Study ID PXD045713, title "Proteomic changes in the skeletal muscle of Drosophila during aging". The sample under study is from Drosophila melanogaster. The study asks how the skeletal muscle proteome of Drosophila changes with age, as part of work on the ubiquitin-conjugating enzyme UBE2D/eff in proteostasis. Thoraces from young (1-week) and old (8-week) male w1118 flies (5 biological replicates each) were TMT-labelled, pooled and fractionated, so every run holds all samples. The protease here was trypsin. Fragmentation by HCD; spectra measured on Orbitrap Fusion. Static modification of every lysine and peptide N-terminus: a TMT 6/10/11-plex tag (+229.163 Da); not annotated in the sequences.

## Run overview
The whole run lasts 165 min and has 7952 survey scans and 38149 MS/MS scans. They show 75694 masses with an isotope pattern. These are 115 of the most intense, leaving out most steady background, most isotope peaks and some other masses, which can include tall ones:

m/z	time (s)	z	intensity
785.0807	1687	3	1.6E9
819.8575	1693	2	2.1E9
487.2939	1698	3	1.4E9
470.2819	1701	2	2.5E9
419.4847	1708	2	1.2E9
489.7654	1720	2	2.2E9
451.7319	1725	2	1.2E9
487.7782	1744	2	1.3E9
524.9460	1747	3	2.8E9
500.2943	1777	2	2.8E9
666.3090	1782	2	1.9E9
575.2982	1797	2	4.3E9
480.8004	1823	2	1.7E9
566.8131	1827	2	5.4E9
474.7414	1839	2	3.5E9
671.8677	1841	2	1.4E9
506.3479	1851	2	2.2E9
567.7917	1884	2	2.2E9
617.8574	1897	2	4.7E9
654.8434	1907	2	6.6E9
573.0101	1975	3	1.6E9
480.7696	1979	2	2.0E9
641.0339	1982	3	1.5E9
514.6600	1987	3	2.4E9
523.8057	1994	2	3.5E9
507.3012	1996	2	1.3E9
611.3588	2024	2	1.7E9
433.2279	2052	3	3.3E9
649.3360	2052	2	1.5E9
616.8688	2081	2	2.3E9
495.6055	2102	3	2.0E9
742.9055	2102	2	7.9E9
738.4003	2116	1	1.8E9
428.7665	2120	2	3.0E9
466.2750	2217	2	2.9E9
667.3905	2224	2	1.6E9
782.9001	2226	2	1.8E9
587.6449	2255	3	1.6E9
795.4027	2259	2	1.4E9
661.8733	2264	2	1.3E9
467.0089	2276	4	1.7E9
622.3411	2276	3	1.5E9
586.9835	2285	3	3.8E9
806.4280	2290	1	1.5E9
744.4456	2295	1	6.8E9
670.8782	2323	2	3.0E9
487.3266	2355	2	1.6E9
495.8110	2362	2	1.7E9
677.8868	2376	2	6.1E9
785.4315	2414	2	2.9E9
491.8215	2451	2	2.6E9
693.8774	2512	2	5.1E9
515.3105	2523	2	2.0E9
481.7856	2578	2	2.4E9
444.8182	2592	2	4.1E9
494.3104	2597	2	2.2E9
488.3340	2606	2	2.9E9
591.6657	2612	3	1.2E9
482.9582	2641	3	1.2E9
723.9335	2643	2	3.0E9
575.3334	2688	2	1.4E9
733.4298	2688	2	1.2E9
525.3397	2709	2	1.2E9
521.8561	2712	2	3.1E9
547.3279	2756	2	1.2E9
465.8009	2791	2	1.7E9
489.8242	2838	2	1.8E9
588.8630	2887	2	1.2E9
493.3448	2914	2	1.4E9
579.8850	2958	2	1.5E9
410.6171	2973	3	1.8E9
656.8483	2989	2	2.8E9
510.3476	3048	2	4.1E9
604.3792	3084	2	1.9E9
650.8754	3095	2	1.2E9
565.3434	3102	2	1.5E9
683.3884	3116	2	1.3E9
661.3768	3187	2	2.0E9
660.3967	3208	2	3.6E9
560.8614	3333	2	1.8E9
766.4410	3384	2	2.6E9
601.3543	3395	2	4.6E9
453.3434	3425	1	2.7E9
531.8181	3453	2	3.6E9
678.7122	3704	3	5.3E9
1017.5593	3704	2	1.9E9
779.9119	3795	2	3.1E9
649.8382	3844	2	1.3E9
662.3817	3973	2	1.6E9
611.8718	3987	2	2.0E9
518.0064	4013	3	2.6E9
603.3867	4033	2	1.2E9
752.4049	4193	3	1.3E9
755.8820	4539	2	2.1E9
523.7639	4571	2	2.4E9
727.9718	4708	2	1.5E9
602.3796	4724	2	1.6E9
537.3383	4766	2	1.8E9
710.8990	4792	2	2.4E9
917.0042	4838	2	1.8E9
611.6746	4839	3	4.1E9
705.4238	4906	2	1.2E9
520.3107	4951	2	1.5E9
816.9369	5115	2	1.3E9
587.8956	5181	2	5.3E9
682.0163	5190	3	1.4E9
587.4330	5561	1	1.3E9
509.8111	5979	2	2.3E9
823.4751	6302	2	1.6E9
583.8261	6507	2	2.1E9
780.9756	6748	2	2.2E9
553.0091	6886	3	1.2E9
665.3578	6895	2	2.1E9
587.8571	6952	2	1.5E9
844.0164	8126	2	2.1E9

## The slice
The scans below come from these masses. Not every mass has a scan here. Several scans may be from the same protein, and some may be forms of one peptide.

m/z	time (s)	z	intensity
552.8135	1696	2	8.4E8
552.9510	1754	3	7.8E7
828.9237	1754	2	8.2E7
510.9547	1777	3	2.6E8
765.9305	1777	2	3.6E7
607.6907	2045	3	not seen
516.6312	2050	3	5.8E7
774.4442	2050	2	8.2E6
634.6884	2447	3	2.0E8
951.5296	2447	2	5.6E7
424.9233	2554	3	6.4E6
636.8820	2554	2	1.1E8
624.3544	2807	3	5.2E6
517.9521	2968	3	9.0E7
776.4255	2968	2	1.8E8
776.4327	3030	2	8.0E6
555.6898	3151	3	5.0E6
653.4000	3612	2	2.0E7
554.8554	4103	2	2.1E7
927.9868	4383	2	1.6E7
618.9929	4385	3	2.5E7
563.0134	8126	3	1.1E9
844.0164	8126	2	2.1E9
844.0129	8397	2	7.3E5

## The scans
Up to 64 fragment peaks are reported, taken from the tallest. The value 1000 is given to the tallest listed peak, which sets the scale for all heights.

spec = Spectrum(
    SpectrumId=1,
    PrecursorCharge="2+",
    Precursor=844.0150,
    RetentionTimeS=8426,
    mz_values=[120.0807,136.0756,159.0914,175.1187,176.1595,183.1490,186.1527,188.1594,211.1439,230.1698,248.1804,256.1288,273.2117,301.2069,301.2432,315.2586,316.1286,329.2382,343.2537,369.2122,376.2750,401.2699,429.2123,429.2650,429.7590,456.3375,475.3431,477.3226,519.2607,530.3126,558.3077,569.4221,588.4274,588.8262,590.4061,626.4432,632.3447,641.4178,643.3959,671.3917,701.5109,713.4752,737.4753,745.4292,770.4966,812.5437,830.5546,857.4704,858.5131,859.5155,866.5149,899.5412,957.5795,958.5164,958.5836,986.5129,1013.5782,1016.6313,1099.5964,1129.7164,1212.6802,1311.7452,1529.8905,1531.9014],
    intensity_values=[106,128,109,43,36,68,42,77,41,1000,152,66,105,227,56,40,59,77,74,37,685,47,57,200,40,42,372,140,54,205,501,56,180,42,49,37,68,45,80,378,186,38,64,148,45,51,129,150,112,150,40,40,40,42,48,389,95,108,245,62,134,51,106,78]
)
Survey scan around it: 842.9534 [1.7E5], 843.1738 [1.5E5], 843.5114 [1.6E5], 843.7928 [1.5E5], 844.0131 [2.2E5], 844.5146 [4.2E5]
Peptide call: AQELWELIVK
Confidence in the match: 99%
Fragment assignments: y1 +K 376.2750; y2 +V 475.3431; y3 +I 588.4274; y4 +L 701.5109; y5 +E 830.5546; y6 +W 1016.6313; y7 +L 1129.7164; b1 +A 301.2069; b2 +Q 429.2650; b3 +E 558.3077; b4 +L 671.3917; b5 +W 857.4704; b6 +E 986.5129; b7 +L 1099.5964; b8 +I 1212.6802; b9 +V 1311.7452; y5-H2O 812.5437; a1 273.2117; a2 401.2699; a3 530.3126; a4 643.3959; a6 958.5164; int. WE 316.1286; int. ELW 429.2123; immonium W 159.0914; intact tag 230.1698

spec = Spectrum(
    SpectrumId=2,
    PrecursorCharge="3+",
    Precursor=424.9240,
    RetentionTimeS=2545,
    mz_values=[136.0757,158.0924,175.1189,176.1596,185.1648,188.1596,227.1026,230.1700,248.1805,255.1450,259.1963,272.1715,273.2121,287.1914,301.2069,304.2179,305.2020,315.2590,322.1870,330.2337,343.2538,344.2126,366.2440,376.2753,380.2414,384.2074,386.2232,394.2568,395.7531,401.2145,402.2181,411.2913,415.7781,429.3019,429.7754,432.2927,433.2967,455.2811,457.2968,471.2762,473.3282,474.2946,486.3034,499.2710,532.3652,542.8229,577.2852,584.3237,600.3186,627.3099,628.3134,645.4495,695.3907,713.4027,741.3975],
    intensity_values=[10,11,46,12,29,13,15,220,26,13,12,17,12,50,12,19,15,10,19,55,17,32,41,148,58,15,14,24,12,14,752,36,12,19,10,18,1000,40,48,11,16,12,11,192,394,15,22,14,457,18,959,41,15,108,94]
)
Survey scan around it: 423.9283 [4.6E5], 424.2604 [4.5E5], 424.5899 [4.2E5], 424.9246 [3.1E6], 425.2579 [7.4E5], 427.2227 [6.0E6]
Peptide call: GDPEIVGK
Confidence in the match: 99%
Fragment assignments: y1 +K 376.2753; y2 +G 433.2967; y3 +V 532.3652; y4 +I 645.4495; b1 +G 287.1914; b2 +D 402.2181; b3 +P 499.2710; b4 +E 628.3134; b5 +I 741.3975; b2-H2O 384.2074; a1 259.1963; a3 471.2762; a4 600.3186; a5 713.4027; int. PE 227.1026; intact tag 230.1700

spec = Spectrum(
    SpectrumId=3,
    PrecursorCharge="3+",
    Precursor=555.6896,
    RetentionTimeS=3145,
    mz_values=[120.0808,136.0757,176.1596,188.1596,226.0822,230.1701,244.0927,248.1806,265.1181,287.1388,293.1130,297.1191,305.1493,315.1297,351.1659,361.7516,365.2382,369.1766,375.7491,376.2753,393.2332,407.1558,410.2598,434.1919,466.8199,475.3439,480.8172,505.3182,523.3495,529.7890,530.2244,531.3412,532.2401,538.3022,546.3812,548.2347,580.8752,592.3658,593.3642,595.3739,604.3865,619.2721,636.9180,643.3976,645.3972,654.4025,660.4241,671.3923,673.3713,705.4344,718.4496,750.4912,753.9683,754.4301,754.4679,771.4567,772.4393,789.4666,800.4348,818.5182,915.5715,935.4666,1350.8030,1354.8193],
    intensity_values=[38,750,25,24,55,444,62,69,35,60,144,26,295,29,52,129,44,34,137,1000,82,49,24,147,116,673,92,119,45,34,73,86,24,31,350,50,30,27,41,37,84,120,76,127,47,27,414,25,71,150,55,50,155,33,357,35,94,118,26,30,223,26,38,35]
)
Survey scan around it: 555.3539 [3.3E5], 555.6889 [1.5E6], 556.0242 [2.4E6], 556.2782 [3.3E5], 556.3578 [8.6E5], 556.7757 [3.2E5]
Peptide call: YKPITVEK
Confidence in the match: 99%
Fragment assignments: y1 +K 376.2753; y2 +E 505.3182; y3 +V 604.3865; y4 +T 705.4344; y5 +I 818.5182; y6 +P 915.5715; y7²⁺ +K 636.9180; b1 +Y 393.2332; b2 +K 750.4912; b2²⁺ 375.7491; b4²⁺ +PI 480.8172; b5²⁺ +T 531.3412; b6²⁺ +V 580.8752; b7²⁺ +E 645.3972; a1 365.2382; immonium Y 136.0757; intact tag 230.1701

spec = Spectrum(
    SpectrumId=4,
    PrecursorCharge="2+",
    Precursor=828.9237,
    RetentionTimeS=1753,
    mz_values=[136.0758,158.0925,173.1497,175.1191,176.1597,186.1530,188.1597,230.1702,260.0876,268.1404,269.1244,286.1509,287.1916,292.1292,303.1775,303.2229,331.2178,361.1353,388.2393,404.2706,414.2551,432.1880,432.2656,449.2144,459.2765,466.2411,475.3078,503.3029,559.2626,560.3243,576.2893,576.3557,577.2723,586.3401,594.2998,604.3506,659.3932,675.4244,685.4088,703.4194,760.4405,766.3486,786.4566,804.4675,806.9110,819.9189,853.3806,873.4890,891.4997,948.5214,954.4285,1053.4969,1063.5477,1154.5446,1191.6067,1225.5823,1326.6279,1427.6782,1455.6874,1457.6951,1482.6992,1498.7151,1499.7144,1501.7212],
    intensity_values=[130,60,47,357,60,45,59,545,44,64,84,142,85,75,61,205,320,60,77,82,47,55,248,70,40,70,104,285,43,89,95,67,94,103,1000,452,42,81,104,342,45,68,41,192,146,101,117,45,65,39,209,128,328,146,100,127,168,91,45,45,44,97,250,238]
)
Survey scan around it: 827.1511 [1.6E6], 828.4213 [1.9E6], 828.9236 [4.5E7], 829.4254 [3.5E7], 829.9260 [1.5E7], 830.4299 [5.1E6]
Peptide call: TTATVTSGDQYQR
Confidence in the match: 99%
Fragment assignments: y1 +R 175.1191; y2 +Q 303.1775; y3 +Y 466.2411; y4 +Q 594.2998; y6 +GD 766.3486; y7 +S 853.3806; y8 +T 954.4285; y9 +V 1053.4969; y10 +T 1154.5446; y11 +A 1225.5823; y12 +T 1326.6279; b1 +T 331.2178; b2 +T 432.2656; b3 +A 503.3029; b4 +T 604.3506; b5 +V 703.4194; b6 +T 804.4675; b7 +S 891.4997; b8 +G 948.5214; b9 +D 1063.5477; b10 +Q 1191.6067; y1-NH3 158.0925; y2-NH3 286.1509; y3-NH3 449.2144; y4-H2O 576.2893; y4-NH3 577.2723; b2-H2O 414.2551; b4-H2O 586.3401; b5-H2O 685.4088; b6-H2O 786.4566; b7-H2O 873.4890; a1 303.2229; a2 404.2706; a3 475.3078; a4 576.3557; a5 675.4244; precursor-H2O²⁺ 819.9189; int. SGD 260.0876; int. QY 292.1292; int. TSGD 361.1353; immonium Y 136.0758; intact tag 230.1702

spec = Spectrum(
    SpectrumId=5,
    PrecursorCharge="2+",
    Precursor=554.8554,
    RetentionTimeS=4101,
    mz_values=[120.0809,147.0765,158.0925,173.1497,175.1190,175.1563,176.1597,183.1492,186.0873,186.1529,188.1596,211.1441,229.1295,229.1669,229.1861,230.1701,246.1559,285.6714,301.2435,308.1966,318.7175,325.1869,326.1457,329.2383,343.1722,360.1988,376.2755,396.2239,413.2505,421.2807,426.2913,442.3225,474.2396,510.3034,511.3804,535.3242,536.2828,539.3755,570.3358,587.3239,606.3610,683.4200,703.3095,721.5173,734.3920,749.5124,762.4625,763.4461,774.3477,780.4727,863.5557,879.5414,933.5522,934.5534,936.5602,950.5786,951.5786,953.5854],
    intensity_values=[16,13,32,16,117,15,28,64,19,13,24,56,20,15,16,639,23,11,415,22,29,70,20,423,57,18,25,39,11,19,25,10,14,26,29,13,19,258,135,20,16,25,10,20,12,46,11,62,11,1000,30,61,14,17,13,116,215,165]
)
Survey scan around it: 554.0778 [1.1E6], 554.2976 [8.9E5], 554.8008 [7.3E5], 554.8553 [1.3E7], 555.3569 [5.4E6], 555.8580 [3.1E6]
Peptide call: VPLPINAR
Confidence in the match: 99%
Fragment assignments: y1 +R 175.1190; y2 +A 246.1559; y3 +N 360.1988; y5 +PI 570.3358; y5²⁺ 285.6714; y6 +L 683.4200; y7 +P 780.4727; b1 +V 329.2383; b2 +P 426.2913; b3 +L 539.3755; b5 +PI 749.5124; b6 +N 863.5557; y1-NH3 158.0925; y2-NH3 229.1295; y3-NH3 343.1722; y7-NH3 763.4461; a1 301.2435; a3 511.3804; a5 721.5173; int. PL-CO 183.1492; int. NA 186.0873; int. PL 211.1441; int. PLP 308.1966; int. PIN 325.1869; int. PINA 396.2239; int. PLPI 421.2807; int. PLPIN 535.3242; int. PLPINA 606.3610; intact tag 230.1701

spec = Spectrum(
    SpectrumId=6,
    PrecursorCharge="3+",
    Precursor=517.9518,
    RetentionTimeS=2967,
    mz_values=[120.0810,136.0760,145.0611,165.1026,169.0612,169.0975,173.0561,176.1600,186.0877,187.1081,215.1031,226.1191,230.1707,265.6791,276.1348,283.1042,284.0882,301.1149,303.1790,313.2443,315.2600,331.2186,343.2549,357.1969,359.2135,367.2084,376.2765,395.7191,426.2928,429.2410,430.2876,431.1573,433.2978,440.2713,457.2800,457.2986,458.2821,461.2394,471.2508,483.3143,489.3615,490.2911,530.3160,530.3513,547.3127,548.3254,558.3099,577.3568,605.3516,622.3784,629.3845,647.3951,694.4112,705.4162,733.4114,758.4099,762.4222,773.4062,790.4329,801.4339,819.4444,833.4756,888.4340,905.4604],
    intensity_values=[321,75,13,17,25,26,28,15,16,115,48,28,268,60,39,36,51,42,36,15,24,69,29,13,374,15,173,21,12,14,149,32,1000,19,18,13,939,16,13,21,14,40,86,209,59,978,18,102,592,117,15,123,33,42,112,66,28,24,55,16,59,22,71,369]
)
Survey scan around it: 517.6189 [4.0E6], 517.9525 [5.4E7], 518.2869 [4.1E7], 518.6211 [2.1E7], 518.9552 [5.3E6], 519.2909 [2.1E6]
Peptide call: EVFQGDVDGK
Confidence in the match: 99%
Fragment assignments: y1 +K 376.2765; y2 +G 433.2978; y3 +D 548.3254; y4 +V 647.3951; y5 +D 762.4222; y6 +G 819.4444; b1 +E 359.2135; b2 +V 458.2821; b3 +F 605.3516; b4 +Q 733.4114; b5 +G 790.4329; b6 +D 905.4604; y3-H2O 530.3160; y4-H2O 629.3845; y6-H2O 801.4339; b2-H2O 440.2713; b5-NH3 773.4062; b6-NH3 888.4340; a1 331.2186; a2 430.2876; a3 577.3568; a4 705.4162; int. GD-CO 145.0611; int. GD 173.0561; int. QG 186.0877; int. DV-CO 187.1081; int. DV 215.1031; int. FQ 276.1348; int. QGD 301.1149; immonium F 120.0810; intact tag 230.1707

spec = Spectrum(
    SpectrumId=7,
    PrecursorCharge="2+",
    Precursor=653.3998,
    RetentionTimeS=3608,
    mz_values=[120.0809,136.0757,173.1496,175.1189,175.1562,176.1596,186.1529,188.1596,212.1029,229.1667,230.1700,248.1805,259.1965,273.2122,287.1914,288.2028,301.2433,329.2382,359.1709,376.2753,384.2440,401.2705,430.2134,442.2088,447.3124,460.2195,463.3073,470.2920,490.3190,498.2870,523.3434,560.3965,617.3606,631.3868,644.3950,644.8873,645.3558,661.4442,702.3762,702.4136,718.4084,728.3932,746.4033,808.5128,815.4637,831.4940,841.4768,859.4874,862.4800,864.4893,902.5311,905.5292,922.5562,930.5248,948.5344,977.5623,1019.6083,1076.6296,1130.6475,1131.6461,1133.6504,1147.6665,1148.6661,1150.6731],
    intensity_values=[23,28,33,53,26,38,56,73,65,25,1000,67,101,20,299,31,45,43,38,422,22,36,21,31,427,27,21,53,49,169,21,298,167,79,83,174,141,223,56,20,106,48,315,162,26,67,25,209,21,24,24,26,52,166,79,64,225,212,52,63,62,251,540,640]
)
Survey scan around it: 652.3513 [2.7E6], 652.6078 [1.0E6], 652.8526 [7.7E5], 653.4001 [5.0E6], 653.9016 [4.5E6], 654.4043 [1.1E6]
Peptide call: GPNFTIAK
Confidence in the match: 99%
Fragment assignments: y1 +K 376.2753; y2 +A 447.3124; y3 +I 560.3965; y4 +T 661.4442; y5 +F 808.5128; y6 +N 922.5562; y7 +P 1019.6083; b1 +G 287.1914; b2 +P 384.2440; b3 +N 498.2870; b4 +F 645.3558; b5 +T 746.4033; b6 +I 859.4874; b7 +A 930.5248; y6-NH3 905.5292; b5-H2O 728.3932; b6-H2O 841.4768; a1 259.1965; a3 470.2920; a4 617.3606; a5 718.4084; a6 831.4940; a7 902.5311; precursor-H2O²⁺ 644.3950; precursor-NH3²⁺ 644.8873; int. PN 212.1029; int. PNF 359.1709; int. PNFT 460.2195; immonium F 120.0809; intact tag 230.1700

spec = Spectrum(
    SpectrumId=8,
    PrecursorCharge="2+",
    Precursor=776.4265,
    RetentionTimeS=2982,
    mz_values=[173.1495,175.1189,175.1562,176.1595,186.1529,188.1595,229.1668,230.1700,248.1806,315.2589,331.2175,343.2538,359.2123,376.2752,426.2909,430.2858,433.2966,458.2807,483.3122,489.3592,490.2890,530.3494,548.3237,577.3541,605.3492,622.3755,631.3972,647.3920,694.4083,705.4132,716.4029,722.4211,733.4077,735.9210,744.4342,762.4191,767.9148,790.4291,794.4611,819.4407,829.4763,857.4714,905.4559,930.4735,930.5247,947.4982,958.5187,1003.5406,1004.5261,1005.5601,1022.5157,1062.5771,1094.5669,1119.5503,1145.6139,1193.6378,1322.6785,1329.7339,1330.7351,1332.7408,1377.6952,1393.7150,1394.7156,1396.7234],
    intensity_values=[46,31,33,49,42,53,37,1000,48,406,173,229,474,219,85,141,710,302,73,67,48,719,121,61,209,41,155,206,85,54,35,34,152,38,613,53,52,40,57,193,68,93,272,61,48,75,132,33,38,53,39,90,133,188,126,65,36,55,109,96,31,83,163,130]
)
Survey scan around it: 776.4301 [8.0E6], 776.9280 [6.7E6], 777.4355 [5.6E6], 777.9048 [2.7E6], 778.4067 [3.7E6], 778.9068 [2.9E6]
Same neutral mass as scan 6, in a different charge state and at about the same time. Shared peaks include that scan's b5, b6, y1, y2, y3, y4, y5 and y6.
Peptide call: EVFQGDVDGK
Confidence in the match: 99%
Fragment assignments: y1 +K 376.2752; y2 +G 433.2966; y3 +D 548.3237; y4 +V 647.3920; y5 +D 762.4191; y6 +G 819.4407; y7 +Q 947.4982; y8 +F 1094.5669; y9 +V 1193.6378; b1 +E 359.2123; b2 +V 458.2807; b3 +F 605.3492; b4 +Q 733.4077; b5 +G 790.4291; b6 +D 905.4559; b7 +V 1004.5261; b8 +D 1119.5503; y7-NH3 930.4735; a1 331.2175; a2 430.2858; a3 577.3541; a4 705.4132; precursor-NH3²⁺ 767.9148; intact tag 230.1700

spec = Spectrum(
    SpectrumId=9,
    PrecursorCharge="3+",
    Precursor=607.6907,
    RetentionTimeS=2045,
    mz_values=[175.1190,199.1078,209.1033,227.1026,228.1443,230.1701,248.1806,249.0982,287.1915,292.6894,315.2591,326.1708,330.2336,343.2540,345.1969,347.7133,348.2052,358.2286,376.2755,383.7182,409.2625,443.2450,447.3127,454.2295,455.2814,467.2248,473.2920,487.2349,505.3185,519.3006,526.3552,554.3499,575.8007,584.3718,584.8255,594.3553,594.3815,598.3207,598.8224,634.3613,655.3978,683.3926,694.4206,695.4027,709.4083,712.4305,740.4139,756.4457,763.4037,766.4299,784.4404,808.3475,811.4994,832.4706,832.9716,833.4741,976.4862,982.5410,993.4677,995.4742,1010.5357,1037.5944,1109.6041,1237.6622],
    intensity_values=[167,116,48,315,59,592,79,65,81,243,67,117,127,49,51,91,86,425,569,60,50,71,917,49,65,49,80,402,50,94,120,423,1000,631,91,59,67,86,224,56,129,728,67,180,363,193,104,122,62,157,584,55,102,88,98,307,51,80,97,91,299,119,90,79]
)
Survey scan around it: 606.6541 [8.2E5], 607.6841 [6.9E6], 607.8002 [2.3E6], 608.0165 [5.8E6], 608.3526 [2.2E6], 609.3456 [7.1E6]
Peptide call: TKEQLEEEK
Confidence in the match: 90%
Fragment assignments: y1 +K 376.2755; y2 +E 505.3185; y3 +E 634.3613; y4 +E 763.4037; b3²⁺ +TKE 409.2625; b4²⁺ +Q 473.2920; b6²⁺ +LE 594.3553; intact tag 230.1701

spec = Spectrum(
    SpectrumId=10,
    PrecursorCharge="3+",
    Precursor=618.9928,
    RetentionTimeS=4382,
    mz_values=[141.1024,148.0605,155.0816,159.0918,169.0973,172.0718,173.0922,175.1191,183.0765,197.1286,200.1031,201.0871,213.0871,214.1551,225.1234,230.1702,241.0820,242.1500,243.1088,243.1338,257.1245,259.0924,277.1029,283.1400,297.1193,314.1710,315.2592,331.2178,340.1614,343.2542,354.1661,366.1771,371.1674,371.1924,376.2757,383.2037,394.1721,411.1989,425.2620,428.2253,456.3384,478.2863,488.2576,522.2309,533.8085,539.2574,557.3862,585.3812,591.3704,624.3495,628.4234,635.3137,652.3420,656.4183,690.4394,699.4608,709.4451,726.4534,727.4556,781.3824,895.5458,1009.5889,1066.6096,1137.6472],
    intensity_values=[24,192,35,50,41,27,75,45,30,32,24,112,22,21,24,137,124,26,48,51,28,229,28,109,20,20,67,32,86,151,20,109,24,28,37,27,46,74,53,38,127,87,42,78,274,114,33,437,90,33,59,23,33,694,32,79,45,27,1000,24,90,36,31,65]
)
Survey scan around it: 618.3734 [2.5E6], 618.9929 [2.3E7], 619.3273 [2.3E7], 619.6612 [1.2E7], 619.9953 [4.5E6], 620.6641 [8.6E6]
Peptide call: IIEAAPANGAQLEAEE
Confidence in the match: 99%
Fragment assignments: y1 +E 148.0605; y2 +E 277.1029; b1 +I 343.2542; b2 +I 456.3384; b3 +E 585.3812; b4 +A 656.4183; b5 +A 727.4556; b7 +PA 895.5458; b8 +N 1009.5889; b9 +G 1066.6096; b10 +A 1137.6472; y2-H2O 259.0924; b5-H2O 709.4451; a1 315.2592; a3 557.3862; a4 628.4234; a5 699.4608; int. AP-CO 141.1024; int. AP 169.0973; int. NG 172.0718; int. EA-CO 173.0922; int. EA-H2O 183.0765; int. AQ 200.1031; int. EA 201.0871; int. QL-CO 214.1551; int. IE-H2O 225.1234; int. QL 242.1500; int. ANG 243.1088; int. IE 243.1338; int. GAQ 257.1245; int. PAN 283.1400; int. IEA 314.1710; int. PANG 340.1614; int. NGAQ 371.1674; int. QLE 371.1924; int. PANGA 411.1989; int. PANGAQ 539.2574; intact tag 230.1702

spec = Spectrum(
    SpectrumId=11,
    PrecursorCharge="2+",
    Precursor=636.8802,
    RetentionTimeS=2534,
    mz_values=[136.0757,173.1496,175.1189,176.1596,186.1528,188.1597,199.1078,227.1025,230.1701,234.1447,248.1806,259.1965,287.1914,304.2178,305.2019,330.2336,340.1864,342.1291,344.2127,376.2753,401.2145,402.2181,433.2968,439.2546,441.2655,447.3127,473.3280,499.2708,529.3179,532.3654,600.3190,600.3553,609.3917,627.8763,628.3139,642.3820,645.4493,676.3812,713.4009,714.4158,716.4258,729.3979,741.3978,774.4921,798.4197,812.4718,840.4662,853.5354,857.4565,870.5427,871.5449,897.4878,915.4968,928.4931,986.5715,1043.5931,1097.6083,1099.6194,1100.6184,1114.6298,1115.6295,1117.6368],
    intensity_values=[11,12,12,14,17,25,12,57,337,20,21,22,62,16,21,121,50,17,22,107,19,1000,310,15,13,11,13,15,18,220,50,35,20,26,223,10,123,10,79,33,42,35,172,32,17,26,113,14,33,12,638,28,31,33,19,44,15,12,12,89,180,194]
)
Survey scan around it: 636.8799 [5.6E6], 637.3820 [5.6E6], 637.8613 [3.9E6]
The same neutral mass as scan 2, at another charge and at about the same time. Recurring here: that scan's b2, b3, b4, b5, y1, y2, y3 and y4.
Peptide call: GDPEIVGK
Confidence in the match: 99%
Fragment assignments: y1 +K 376.2753; y2 +G 433.2968; y3 +V 532.3654; y4 +I 645.4493; y5 +E 774.4921; y6 +P 871.5449; y7 +D 986.5715; b1 +G 287.1914; b2 +D 402.2181; b3 +P 499.2708; b4 +E 628.3139; b5 +I 741.3978; b6 +V 840.4662; b7 +G 897.4878; y6-H2O 853.5354; a1 259.1965; a4 600.3190; a5 713.4009; a6 812.4718; precursor-H2O²⁺ 627.8763; int. PE-CO 199.1078; int. PE 227.1025; int. PEI 340.1864; int. DPE 342.1291; int. PEIV 439.2546; intact tag 230.1701

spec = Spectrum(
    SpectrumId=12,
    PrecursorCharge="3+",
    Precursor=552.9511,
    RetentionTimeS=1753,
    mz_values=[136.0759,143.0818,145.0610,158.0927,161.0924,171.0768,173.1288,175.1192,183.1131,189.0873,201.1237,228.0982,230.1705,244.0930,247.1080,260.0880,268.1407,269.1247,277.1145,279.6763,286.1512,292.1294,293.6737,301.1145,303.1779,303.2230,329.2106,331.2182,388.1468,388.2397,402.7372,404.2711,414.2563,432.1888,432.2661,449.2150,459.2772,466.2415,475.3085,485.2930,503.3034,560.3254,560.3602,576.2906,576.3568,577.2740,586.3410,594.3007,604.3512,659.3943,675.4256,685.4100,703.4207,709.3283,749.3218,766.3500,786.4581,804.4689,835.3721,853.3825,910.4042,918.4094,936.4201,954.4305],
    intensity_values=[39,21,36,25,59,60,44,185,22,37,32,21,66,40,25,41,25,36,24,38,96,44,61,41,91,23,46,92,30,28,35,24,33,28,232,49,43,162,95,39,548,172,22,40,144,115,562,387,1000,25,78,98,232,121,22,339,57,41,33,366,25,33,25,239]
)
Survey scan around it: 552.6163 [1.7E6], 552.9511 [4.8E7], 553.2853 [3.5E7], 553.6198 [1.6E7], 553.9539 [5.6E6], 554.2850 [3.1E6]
Same neutral mass as scan 4, in a different charge state and at about the same time. Recurring here: that scan's b6, y1, y2, y3, y4, y6, y7 and y8.
Peptide call: TTATVTSGDQYQR
Confidence in the match: 99%
Fragment assignments: y1 +R 175.1192; y2 +Q 303.1779; y3 +Y 466.2415; y4 +Q 594.3007; y5 +D 709.3283; y6 +G 766.3500; y7 +S 853.3825; y8 +T 954.4305; b1 +T 331.2182; b2 +T 432.2661; b3 +A 503.3034; b4 +T 604.3512; b5 +V 703.4207; b6 +T 804.4689; y1-NH3 158.0927; y2-NH3 286.1512; y3-NH3 449.2150; y4-H2O 576.2906; y4-NH3 577.2740; y6-NH3 749.3218; y7-H2O 835.3721; y8-H2O 936.4201; b2-H2O 414.2563; b3-H2O 485.2930; b4-H2O 586.3410; b5-H2O 685.4100; b6-H2O 786.4581; a1 303.2230; a2 404.2711; a3 475.3085; a4 576.3568; a5 675.4256; int. SG 145.0610; int. TS-CO 161.0924; int. TS-H2O 171.0768; int. TV-CO 173.1288; int. TV-H2O 183.1131; int. TS 189.0873; int. TV 201.1237; int. DQ 244.0930; int. SGD 260.0880; int. QY 292.1294; int. GDQ 301.1145; int. SGDQ 388.1468; immonium Y 136.0759; intact tag 230.1705

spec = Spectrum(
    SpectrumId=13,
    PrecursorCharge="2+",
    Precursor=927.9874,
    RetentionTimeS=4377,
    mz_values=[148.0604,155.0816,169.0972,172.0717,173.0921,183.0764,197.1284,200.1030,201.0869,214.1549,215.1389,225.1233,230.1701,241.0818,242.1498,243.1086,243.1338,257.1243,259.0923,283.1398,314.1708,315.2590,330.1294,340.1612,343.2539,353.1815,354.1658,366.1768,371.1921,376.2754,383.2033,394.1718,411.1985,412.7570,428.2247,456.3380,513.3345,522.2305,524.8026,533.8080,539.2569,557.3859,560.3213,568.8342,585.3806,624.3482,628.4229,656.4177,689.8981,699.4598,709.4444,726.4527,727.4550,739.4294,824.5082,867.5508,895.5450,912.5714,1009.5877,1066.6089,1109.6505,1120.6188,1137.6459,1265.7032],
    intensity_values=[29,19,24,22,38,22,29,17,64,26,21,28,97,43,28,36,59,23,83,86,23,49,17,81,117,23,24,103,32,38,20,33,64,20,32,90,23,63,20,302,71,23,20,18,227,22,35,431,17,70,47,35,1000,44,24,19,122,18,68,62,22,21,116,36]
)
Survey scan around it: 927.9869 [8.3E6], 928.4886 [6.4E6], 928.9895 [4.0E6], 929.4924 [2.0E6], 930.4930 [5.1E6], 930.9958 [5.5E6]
Same neutral mass as scan 10, at another charge and at about the same time. The peaks in common include scan 10's b3, b4, b5, b7, b8, b9, b10 and y1.
Peptide call: IIEAAPANGAQLEAEE
Confidence in the match: 99%
Fragment assignments: y1 +E 148.0604; b1 +I 343.2539; b2 +I 456.3380; b3 +E 585.3806; b4 +A 656.4177; b5 +A 727.4550; b6 +P 824.5082; b7 +A 895.5450; b8 +N 1009.5877; b9 +G 1066.6089; b10 +A 1137.6459; b11 +Q 1265.7032; y2-H2O 259.0923; y3-H2O 330.1294; b5-H2O 709.4444; b10-NH3 1120.6188; a1 315.2590; a3 557.3859; a4 628.4229; a5 699.4598; a7 867.5508; a10 1109.6505; int. AP 169.0972; int. NG 172.0717; int. EA-CO 173.0921; int. EA-H2O 183.0764; int. AQ 200.1030; int. EA 201.0869; int. QL-CO 214.1549; int. IE-CO 215.1389; int. IE-H2O 225.1233; int. QL 242.1498; int. ANG 243.1086; int. IE 243.1338; int. GAQ 257.1243; int. PAN 283.1398; int. IEA 314.1708; int. PANG 340.1612; int. QLE-H2O 353.1815; int. QLE 371.1921; int. PANGA 411.1985; int. PANGAQ 539.2569; intact tag 230.1701

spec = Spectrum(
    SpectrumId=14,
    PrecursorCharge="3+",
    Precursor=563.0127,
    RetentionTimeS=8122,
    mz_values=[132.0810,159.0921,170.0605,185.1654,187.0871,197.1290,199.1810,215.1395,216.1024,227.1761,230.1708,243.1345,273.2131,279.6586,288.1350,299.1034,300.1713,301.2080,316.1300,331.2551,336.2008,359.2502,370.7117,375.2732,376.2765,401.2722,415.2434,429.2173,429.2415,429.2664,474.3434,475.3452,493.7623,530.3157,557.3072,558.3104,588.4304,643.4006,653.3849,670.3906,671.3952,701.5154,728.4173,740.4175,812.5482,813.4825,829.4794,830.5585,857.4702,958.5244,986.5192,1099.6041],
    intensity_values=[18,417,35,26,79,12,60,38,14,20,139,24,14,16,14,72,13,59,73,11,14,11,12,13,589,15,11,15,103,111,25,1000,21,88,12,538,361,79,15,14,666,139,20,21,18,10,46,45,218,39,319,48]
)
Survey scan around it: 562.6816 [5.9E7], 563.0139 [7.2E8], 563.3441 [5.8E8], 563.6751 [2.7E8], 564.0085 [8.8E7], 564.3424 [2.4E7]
Same neutral mass as scan 1, at another charge, but 5 min earlier. Recurring here: that scan's b5, b6, b7, y1, y2, y3, y4 and y5.
Peptide call: AQELWELIVK
Confidence in the match: 99%
Fragment assignments: y1 +K 376.2765; y2 +V 475.3452; y3 +I 588.4304; y4 +L 701.5154; y5 +E 830.5585; b1 +A 301.2080; b2 +Q 429.2664; b3 +E 558.3104; b4 +L 671.3952; b5 +W 857.4702; b6 +E 986.5192; b7 +L 1099.6041; y1-NH3 359.2502; y5-H2O 812.5482; b4-H2O 653.3849; a1 273.2131; a2 401.2722; a3 530.3157; a4 643.4006; a5 829.4794; a6 958.5244; int. LI-CO 199.1810; int. EL-CO 215.1395; int. LI 227.1761; int. EL 243.1345; int. WE-CO 288.1350; int. LW 300.1713; int. WE 316.1300; int. ELW 429.2173; immonium W 159.0921; intact tag 230.1708

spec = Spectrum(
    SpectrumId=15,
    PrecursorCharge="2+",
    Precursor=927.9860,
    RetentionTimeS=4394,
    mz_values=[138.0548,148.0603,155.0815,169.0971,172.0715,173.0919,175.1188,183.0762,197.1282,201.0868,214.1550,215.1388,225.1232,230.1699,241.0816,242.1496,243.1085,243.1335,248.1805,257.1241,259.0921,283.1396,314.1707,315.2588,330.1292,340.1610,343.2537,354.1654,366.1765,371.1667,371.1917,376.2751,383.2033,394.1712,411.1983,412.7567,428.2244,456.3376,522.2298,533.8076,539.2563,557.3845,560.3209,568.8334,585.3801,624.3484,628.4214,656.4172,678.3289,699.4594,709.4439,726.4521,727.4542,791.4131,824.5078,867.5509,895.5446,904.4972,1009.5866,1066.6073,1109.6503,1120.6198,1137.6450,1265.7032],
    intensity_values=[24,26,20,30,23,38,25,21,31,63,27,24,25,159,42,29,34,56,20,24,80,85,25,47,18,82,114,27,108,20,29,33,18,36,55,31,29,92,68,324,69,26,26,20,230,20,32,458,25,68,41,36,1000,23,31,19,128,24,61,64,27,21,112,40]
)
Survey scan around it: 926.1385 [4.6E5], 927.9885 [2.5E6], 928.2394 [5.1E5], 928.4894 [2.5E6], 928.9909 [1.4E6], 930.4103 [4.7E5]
The same neutral mass as scan 10, in a different charge state and at about the same time. Shared peaks include that scan's b3, b4, b5, b7, b8, b9, b10 and y1.
Peptide call: IIEAAPANGAQLEAEE
Confidence in the match: 99%
Fragment assignments: y1 +E 148.0603; b1 +I 343.2537; b2 +I 456.3376; b3 +E 585.3801; b4 +A 656.4172; b5 +A 727.4542; b6 +P 824.5078; b7 +A 895.5446; b8 +N 1009.5866; b9 +G 1066.6073; b10 +A 1137.6450; b11 +Q 1265.7032; y2-H2O 259.0921; y3-H2O 330.1292; b5-H2O 709.4439; b10-NH3 1120.6198; a1 315.2588; a3 557.3845; a4 628.4214; a5 699.4594; a7 867.5509; a10 1109.6503; int. AP 169.0971; int. NG 172.0715; int. EA-CO 173.0919; int. EA-H2O 183.0762; int. EA 201.0868; int. QL-CO 214.1550; int. IE-CO 215.1388; int. IE-H2O 225.1232; int. QL 242.1496; int. ANG 243.1085; int. IE 243.1335; int. GAQ 257.1241; int. PAN 283.1396; int. IEA 314.1707; int. PANG 340.1610; int. NGAQ 371.1667; int. QLE 371.1917; int. PANGA 411.1983; int. PANGAQ 539.2563; intact tag 230.1699

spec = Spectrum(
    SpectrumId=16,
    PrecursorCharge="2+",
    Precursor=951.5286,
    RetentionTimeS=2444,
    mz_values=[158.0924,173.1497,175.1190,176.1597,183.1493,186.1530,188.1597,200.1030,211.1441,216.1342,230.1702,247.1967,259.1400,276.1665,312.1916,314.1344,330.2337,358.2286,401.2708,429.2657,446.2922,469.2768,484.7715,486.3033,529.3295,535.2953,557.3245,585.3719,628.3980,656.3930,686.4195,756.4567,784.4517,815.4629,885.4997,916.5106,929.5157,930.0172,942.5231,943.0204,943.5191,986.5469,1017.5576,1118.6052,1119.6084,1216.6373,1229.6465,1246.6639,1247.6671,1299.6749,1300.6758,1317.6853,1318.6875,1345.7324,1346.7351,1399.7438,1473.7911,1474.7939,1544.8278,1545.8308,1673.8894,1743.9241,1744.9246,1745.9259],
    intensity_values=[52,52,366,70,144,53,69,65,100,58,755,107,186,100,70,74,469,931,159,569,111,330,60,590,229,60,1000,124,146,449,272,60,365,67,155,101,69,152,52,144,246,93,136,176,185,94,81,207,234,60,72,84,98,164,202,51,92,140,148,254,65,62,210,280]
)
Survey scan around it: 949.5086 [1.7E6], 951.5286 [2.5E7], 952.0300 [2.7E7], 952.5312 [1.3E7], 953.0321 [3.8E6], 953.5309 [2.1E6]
Peptide call: QAQVQTTTETVPITR
Confidence in the match: 99%
Fragment assignments: y1 +R 175.1190; y2 +T 276.1665; y4 +PI 486.3033; y5 +V 585.3719; y6 +T 686.4195; y7 +E 815.4629; y8 +T 916.5106; y9 +T 1017.5576; y10 +T 1118.6052; y11 +Q 1246.6639; y12 +V 1345.7324; y13 +Q 1473.7911; y14 +A 1544.8278; b1 +Q 358.2286; b2 +A 429.2657; b3 +Q 557.3245; b4 +V 656.3930; b5 +Q 784.4517; b6 +T 885.4997; b7 +T 986.5469; b9 +TE 1216.6373; b10 +T 1317.6853; y1-NH3 158.0924; y2-NH3 259.1400; y4-NH3 469.2768; y11-NH3 1229.6465; b10-H2O 1299.6749; a1 330.2337; a2 401.2708; a3 529.3295; a4 628.3980; a5 756.4567; precursor-H2O²⁺ 942.5231; precursor-NH3²⁺ 943.0204; int. PI-CO 183.1493; int. AQ 200.1030; int. PI 211.1441; int. PIT 312.1916; intact tag 230.1702; precursor-NH3²⁺ M+1 943.5191; y10 M+1 1119.6084; y11 M+1 1247.6671; b10-H2O M+1 1300.6758; b10 M+1 1318.6875; y12 M+1 1346.7351; y13 M+1 1474.7939; y14 M+1 1545.8308

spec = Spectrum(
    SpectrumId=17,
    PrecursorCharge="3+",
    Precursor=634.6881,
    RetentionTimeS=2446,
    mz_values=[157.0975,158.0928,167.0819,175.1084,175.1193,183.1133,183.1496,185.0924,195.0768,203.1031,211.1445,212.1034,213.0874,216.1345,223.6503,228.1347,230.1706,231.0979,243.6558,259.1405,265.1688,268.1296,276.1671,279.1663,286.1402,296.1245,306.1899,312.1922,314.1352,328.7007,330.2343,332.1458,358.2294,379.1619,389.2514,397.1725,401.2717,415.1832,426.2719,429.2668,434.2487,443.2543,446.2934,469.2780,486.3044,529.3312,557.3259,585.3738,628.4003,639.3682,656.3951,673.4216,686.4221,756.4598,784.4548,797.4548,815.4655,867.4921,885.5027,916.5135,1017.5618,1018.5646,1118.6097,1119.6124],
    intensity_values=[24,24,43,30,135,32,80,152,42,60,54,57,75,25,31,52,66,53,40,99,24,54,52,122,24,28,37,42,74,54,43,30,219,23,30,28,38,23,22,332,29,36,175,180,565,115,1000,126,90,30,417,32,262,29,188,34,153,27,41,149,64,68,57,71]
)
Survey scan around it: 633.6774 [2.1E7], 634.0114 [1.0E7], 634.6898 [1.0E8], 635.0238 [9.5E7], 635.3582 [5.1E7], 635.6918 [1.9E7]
The same neutral mass as scan 16, in a different charge state and at about the same time. Recurring here: that scan's y2, y4, y5, y6, y7, y8, y9 and y10.
Peptide call: QAQVQTTTETVPITR
Confidence in the match: 99%
Fragment assignments: y1 +R 175.1193; y2 +T 276.1671; y3 +I 389.2514; y4 +P 486.3044; y4²⁺ 243.6558; y5 +V 585.3738; y6 +T 686.4221; y7 +E 815.4655; y8 +T 916.5135; y9 +T 1017.5618; y10 +T 1118.6097; b1 +Q 358.2294; b2 +A 429.2668; b3 +Q 557.3259; b4 +V 656.3951; b5 +Q 784.4548; b6 +T 885.5027; y1-NH3 158.0928; y2-NH3 259.1405; y4-NH3 469.2780; y7-H2O 797.4548; b4-NH3 639.3682; b6-H2O 867.4921; a1 330.2343; a2 401.2717; a3 529.3312; a4 628.4003; a5 756.4598; int. TT-CO 175.1084; int. PI-CO 183.1496; int. TT-H2O 185.0924; int. TT 203.1031; int. PI 211.1445; int. TE-H2O 213.0874; int. QV 228.1347; int. TE 231.0979; int. PIT 312.1922; int. TTE-H2O 314.1352; int. TTE 332.1458; intact tag 230.1706; y9 M+1 1018.5646; y10 M+1 1119.6124

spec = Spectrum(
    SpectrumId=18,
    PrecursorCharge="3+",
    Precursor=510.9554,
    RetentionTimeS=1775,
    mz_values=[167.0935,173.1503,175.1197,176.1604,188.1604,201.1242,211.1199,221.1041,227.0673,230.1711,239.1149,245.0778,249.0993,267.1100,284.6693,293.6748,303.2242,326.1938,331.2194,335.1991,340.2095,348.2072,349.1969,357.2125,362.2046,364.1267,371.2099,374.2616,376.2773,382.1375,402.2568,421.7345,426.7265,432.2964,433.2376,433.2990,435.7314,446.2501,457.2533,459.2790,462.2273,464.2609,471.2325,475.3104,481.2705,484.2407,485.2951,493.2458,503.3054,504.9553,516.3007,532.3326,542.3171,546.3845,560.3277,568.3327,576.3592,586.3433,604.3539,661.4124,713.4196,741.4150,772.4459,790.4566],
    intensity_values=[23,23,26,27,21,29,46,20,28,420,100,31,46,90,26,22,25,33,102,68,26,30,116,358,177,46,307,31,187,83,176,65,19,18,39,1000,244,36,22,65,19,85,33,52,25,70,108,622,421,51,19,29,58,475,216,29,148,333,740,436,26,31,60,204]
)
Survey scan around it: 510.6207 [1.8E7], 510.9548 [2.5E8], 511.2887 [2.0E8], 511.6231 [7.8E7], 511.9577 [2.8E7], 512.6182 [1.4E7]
Peptide call: TATTHEDLGK
Confidence in the match: 99%
Fragment assignments: y1 +K 376.2773; y2 +G 433.2990; y3 +L 546.3845; y4 +D 661.4124; y5 +E 790.4566; y6²⁺ +H 464.2609; b1 +T 331.2194; b2 +A 402.2568; b3 +T 503.3054; b4 +T 604.3539; b5 +H 741.4150; b5²⁺ 371.2099; b6²⁺ +E 435.7314; b7²⁺ +D 493.2458; y5-H2O 772.4459; b3-H2O 485.2951; b4-H2O 586.3433; b5-H2O²⁺ 362.2046; b6-H2O²⁺ 426.7265; b7-H2O²⁺ 484.2407; a1 303.2242; a2 374.2616; a3 475.3104; a4 576.3592; a5 713.4196; precursor-H2O³⁺ 504.9553; int. TH-CO 211.1199; int. TH-H2O 221.1041; int. ED-H2O 227.0673; int. TH 239.1149; int. ED 245.0778; int. HE-H2O 249.0993; int. HE 267.1100; int. HED-H2O 364.1267; int. HED 382.1375; intact tag 230.1711

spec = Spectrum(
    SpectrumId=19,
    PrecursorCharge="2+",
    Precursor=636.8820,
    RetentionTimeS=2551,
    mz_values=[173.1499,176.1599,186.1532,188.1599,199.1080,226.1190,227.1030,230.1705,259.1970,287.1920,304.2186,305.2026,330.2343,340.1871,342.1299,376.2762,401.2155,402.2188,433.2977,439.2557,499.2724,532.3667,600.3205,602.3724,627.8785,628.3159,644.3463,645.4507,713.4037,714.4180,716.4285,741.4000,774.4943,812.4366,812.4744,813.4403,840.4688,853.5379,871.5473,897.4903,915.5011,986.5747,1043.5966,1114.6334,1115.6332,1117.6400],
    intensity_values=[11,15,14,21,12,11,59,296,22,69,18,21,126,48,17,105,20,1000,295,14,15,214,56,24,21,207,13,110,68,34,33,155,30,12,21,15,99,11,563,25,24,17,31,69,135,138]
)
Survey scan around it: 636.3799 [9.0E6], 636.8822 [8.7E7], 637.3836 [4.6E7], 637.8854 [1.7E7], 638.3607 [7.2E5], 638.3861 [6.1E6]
Same neutral mass as scan 2, in a different charge state and at about the same time. Recurring here: scan 2's b2, b3, b4, b5, y1, y2, y3 and y4.
Peptide call: GDPEIVGK
Confidence in the match: 99%
Fragment assignments: y1 +K 376.2762; y2 +G 433.2977; y3 +V 532.3667; y4 +I 645.4507; y5 +E 774.4943; y6 +P 871.5473; y7 +D 986.5747; b1 +G 287.1920; b2 +D 402.2188; b3 +P 499.2724; b4 +E 628.3159; b5 +I 741.4000; b6 +V 840.4688; b7 +G 897.4903; y6-H2O 853.5379; a1 259.1970; a4 600.3205; a5 713.4037; a6 812.4744; precursor-H2O²⁺ 627.8785; int. PE-CO 199.1080; int. PE 227.1030; int. PEI 340.1871; int. DPE 342.1299; int. PEIV 439.2557; intact tag 230.1705

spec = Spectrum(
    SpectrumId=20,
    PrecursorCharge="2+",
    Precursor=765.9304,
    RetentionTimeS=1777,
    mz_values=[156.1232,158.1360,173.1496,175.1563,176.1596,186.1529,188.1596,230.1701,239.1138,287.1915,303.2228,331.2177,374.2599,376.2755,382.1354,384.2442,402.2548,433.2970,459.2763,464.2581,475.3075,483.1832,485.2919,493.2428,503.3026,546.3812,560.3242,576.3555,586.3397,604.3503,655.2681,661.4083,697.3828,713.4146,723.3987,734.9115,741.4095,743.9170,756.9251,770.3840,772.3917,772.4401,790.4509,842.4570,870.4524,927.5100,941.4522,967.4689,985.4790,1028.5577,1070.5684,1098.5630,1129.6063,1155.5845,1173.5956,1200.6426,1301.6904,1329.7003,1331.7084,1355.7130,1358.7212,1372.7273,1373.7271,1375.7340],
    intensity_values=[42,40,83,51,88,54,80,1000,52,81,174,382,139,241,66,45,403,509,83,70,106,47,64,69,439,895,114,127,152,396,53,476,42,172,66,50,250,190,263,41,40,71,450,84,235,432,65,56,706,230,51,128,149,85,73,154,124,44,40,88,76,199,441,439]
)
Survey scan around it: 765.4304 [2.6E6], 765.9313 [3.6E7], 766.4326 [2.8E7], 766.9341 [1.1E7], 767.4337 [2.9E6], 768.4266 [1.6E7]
The same neutral mass as scan 18, in a different charge state and at about the same time. Recurring here: that scan's b5, b7²⁺, y1, y2, y3, y4, y5 and y6²⁺.
Peptide call: TATTHEDLGK
Confidence in the match: 99%
Fragment assignments: y1 +K 376.2755; y2 +G 433.2970; y3 +L 546.3812; y4 +D 661.4083; y5 +E 790.4509; y6 +H 927.5100; y6²⁺ 464.2581; y7 +T 1028.5577; y8 +T 1129.6063; y9 +A 1200.6426; b1 +T 331.2177; b2 +A 402.2548; b3 +T 503.3026; b4 +T 604.3503; b5 +H 741.4095; b6 +E 870.4524; b7 +D 985.4790; b7²⁺ 493.2428; b8 +L 1098.5630; b9 +G 1155.5845; y5-H2O 772.4401; b2-H2O 384.2442; b3-H2O 485.2919; b4-H2O 586.3397; b5-H2O 723.3987; b7-H2O 967.4689; a1 303.2228; a2 374.2599; a3 475.3075; a4 576.3555; a5 713.4146; a6 842.4570; a8 1070.5684; precursor-H2O²⁺ 756.9251; int. TH 239.1138; int. HED 382.1354; int. THED 483.1832; intact tag 230.1701

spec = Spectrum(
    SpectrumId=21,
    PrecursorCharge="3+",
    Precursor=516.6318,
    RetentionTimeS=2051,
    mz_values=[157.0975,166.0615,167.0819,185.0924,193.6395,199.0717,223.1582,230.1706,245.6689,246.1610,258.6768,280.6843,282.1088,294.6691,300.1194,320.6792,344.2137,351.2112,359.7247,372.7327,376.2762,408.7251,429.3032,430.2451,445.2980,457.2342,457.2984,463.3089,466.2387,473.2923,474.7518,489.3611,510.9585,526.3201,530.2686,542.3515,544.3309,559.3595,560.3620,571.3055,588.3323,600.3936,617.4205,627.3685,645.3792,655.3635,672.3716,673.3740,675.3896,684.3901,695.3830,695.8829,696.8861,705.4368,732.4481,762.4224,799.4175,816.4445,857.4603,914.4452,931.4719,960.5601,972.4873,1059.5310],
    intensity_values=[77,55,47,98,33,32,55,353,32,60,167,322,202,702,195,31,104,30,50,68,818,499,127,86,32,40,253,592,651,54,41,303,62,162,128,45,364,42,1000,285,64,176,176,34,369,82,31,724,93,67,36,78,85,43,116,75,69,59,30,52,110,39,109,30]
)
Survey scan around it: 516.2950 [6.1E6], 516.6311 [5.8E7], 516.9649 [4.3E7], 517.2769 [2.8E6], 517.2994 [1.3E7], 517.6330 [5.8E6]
Peptide call: RSDLDDQLK
Confidence in the match: 99%
Fragment assignments: y1 +K 376.2762; y2 +L 489.3611; y3 +Q 617.4205; y4 +D 732.4481; y6 +LD 960.5601; b1²⁺ +R 193.6395; b3 +SD 588.3323; b3²⁺ 294.6691; b4²⁺ +L 351.2112; b5 +D 816.4445; b5²⁺ 408.7251; b6 +D 931.4719; b6²⁺ 466.2387; b7 +Q 1059.5310; b7²⁺ 530.2686; y3-NH3 600.3936; b3-NH3 571.3055; b4-NH3 684.3901; b5-NH3 799.4175; b6-NH3 914.4452; b6-H2O²⁺ 457.2342; precursor-NH3³⁺ 510.9585; intact tag 230.1706

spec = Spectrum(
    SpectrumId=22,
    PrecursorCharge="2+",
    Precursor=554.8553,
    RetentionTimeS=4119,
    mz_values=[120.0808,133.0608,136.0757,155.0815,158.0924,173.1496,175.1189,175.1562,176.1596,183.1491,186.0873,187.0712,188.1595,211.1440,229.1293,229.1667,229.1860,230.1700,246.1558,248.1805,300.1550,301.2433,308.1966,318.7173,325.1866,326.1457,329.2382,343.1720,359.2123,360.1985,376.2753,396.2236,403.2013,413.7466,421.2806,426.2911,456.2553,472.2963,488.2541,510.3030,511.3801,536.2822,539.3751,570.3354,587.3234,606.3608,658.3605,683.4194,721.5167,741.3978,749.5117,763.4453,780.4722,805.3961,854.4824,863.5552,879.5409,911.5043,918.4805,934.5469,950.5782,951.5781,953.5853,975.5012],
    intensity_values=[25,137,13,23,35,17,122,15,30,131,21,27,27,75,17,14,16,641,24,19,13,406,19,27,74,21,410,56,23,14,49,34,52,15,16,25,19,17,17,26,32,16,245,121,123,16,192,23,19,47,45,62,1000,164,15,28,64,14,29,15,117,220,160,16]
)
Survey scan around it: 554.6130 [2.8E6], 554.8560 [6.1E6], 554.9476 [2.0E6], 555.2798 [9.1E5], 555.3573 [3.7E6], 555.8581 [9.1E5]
The same precursor as scan 5 and at about the same time. Recurring here: scan 5's b5, b6, y1, y2, y3, y5, y6 and y7.
Peptide call: VPLPINAR
Confidence in the match: 99%
Fragment assignments: y1 +R 175.1189; y2 +A 246.1558; y3 +N 360.1985; y5 +PI 570.3354; y6 +L 683.4194; y7 +P 780.4722; b1 +V 329.2382; b2 +P 426.2911; b3 +L 539.3751; b5 +PI 749.5117; b6 +N 863.5552; y1-NH3 158.0924; y2-NH3 229.1293; y3-NH3 343.1720; y4-NH3 456.2553; y7-NH3 763.4453; a1 301.2433; a3 511.3801; a5 721.5167; int. PL-CO 183.1491; int. NA 186.0873; int. PL 211.1440; int. PLP 308.1966; int. PIN 325.1866; int. PINA 396.2236; int. PLPI 421.2806; int. PLPINA 606.3608; intact tag 230.1700

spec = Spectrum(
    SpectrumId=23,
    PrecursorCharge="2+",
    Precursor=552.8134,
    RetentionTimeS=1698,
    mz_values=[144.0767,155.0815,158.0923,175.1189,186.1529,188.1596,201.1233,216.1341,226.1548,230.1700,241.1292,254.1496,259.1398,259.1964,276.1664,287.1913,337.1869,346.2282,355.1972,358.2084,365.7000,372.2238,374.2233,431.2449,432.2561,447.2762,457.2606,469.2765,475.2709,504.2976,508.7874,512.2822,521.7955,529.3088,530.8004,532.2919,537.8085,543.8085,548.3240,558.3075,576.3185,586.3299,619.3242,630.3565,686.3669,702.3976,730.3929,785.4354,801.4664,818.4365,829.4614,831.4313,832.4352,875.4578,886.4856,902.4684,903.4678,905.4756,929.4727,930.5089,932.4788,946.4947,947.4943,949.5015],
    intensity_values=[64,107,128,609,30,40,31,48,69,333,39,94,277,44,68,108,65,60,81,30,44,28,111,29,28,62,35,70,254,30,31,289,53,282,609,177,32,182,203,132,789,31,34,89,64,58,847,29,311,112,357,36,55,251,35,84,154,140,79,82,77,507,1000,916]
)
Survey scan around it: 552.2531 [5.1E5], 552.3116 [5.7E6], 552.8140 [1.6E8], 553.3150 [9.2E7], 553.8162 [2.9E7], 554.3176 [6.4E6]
Peptide call: GSTTPGVTR
Confidence in the match: 99%
Fragment assignments: y1 +R 175.1189; y2 +T 276.1664; y4 +GV 432.2561; y5 +P 529.3088; y6 +T 630.3565; y8 +ST 818.4365; b1 +G 287.1913; b2 +S 374.2233; b3 +T 475.2709; b4 +T 576.3185; b6 +PG 730.3929; b7 +V 829.4614; b8 +T 930.5089; y1-NH3 158.0923; y2-NH3 259.1398; y3-NH3 358.2084; y5-NH3 512.2822; b3-H2O 457.2606; b4-H2O 558.3075; a1 259.1964; a2 346.2282; a3 447.2762; a4 548.3240; a6 702.3976; a7 801.4664; precursor-H2O²⁺ 543.8085; int. PG 155.0815; int. VT 201.1233; int. PGV 254.1496; int. TPGV 355.1972; intact tag 230.1700

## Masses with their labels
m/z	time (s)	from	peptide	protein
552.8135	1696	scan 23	GSTTPGVTR	cora
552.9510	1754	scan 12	TTATVTSGDQYQR	cora
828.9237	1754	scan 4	TTATVTSGDQYQR	cora
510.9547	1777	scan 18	TATTHEDLGK	cora
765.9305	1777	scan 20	TATTHEDLGK	cora
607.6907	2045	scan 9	TKEQLEEEK	up
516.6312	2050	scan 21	RSDLDDQLK	up
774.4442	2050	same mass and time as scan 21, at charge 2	RSDLDDQLK	up
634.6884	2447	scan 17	QAQVQTTTETVPITR	cora
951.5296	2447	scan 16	QAQVQTTTETVPITR	cora
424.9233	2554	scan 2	GDPEIVGK	anon-EST:Posey113
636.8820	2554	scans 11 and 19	GDPEIVGK	anon-EST:Posey113
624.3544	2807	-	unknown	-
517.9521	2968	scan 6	EVFQGDVDGK	cora
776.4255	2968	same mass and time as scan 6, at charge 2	EVFQGDVDGK	cora
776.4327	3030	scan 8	EVFQGDVDGK	cora
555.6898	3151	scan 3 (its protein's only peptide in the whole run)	YKPITVEK	Ribosome biogenesis regulatory protein (Q8MR24) (rests on one peptide)
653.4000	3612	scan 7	GPNFTIAK	up
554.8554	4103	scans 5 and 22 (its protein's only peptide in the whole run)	VPLPINAR	l(2)37Bb (rests on one peptide)
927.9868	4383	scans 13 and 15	IIEAAPANGAQLEAEE	anon-EST:Posey113
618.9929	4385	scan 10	IIEAAPANGAQLEAEE	anon-EST:Posey113
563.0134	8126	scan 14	AQELWELIVK	up
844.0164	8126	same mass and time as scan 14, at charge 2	AQELWELIVK	up
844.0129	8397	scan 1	AQELWELIVK	up

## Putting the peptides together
- Scans 1, 7, 9, 14 and 21: 4 peptides of Troponin T, skeletal muscle (up, P19351). These scans cover residues 46-54, 143-150, 168-176 and 201-210 of its 397 residues.
- Scans 2, 10, 11, 13, 15 and 19: 2 peptides of LD13611p (anon-EST:Posey113, Q9W4R9). These scans cover residues 368-375 and 421-436 of its 436 residues.
- Scans 4, 6, 8, 12, 16, 17, 18, 20 and 23: 5 peptides of Protein 4.1 homolog (cora, Q9V8R9). These scans cover residues 545-553, 844-853, 1365-1379, 1502-1511 and 1545-1557 of its 1698 residues.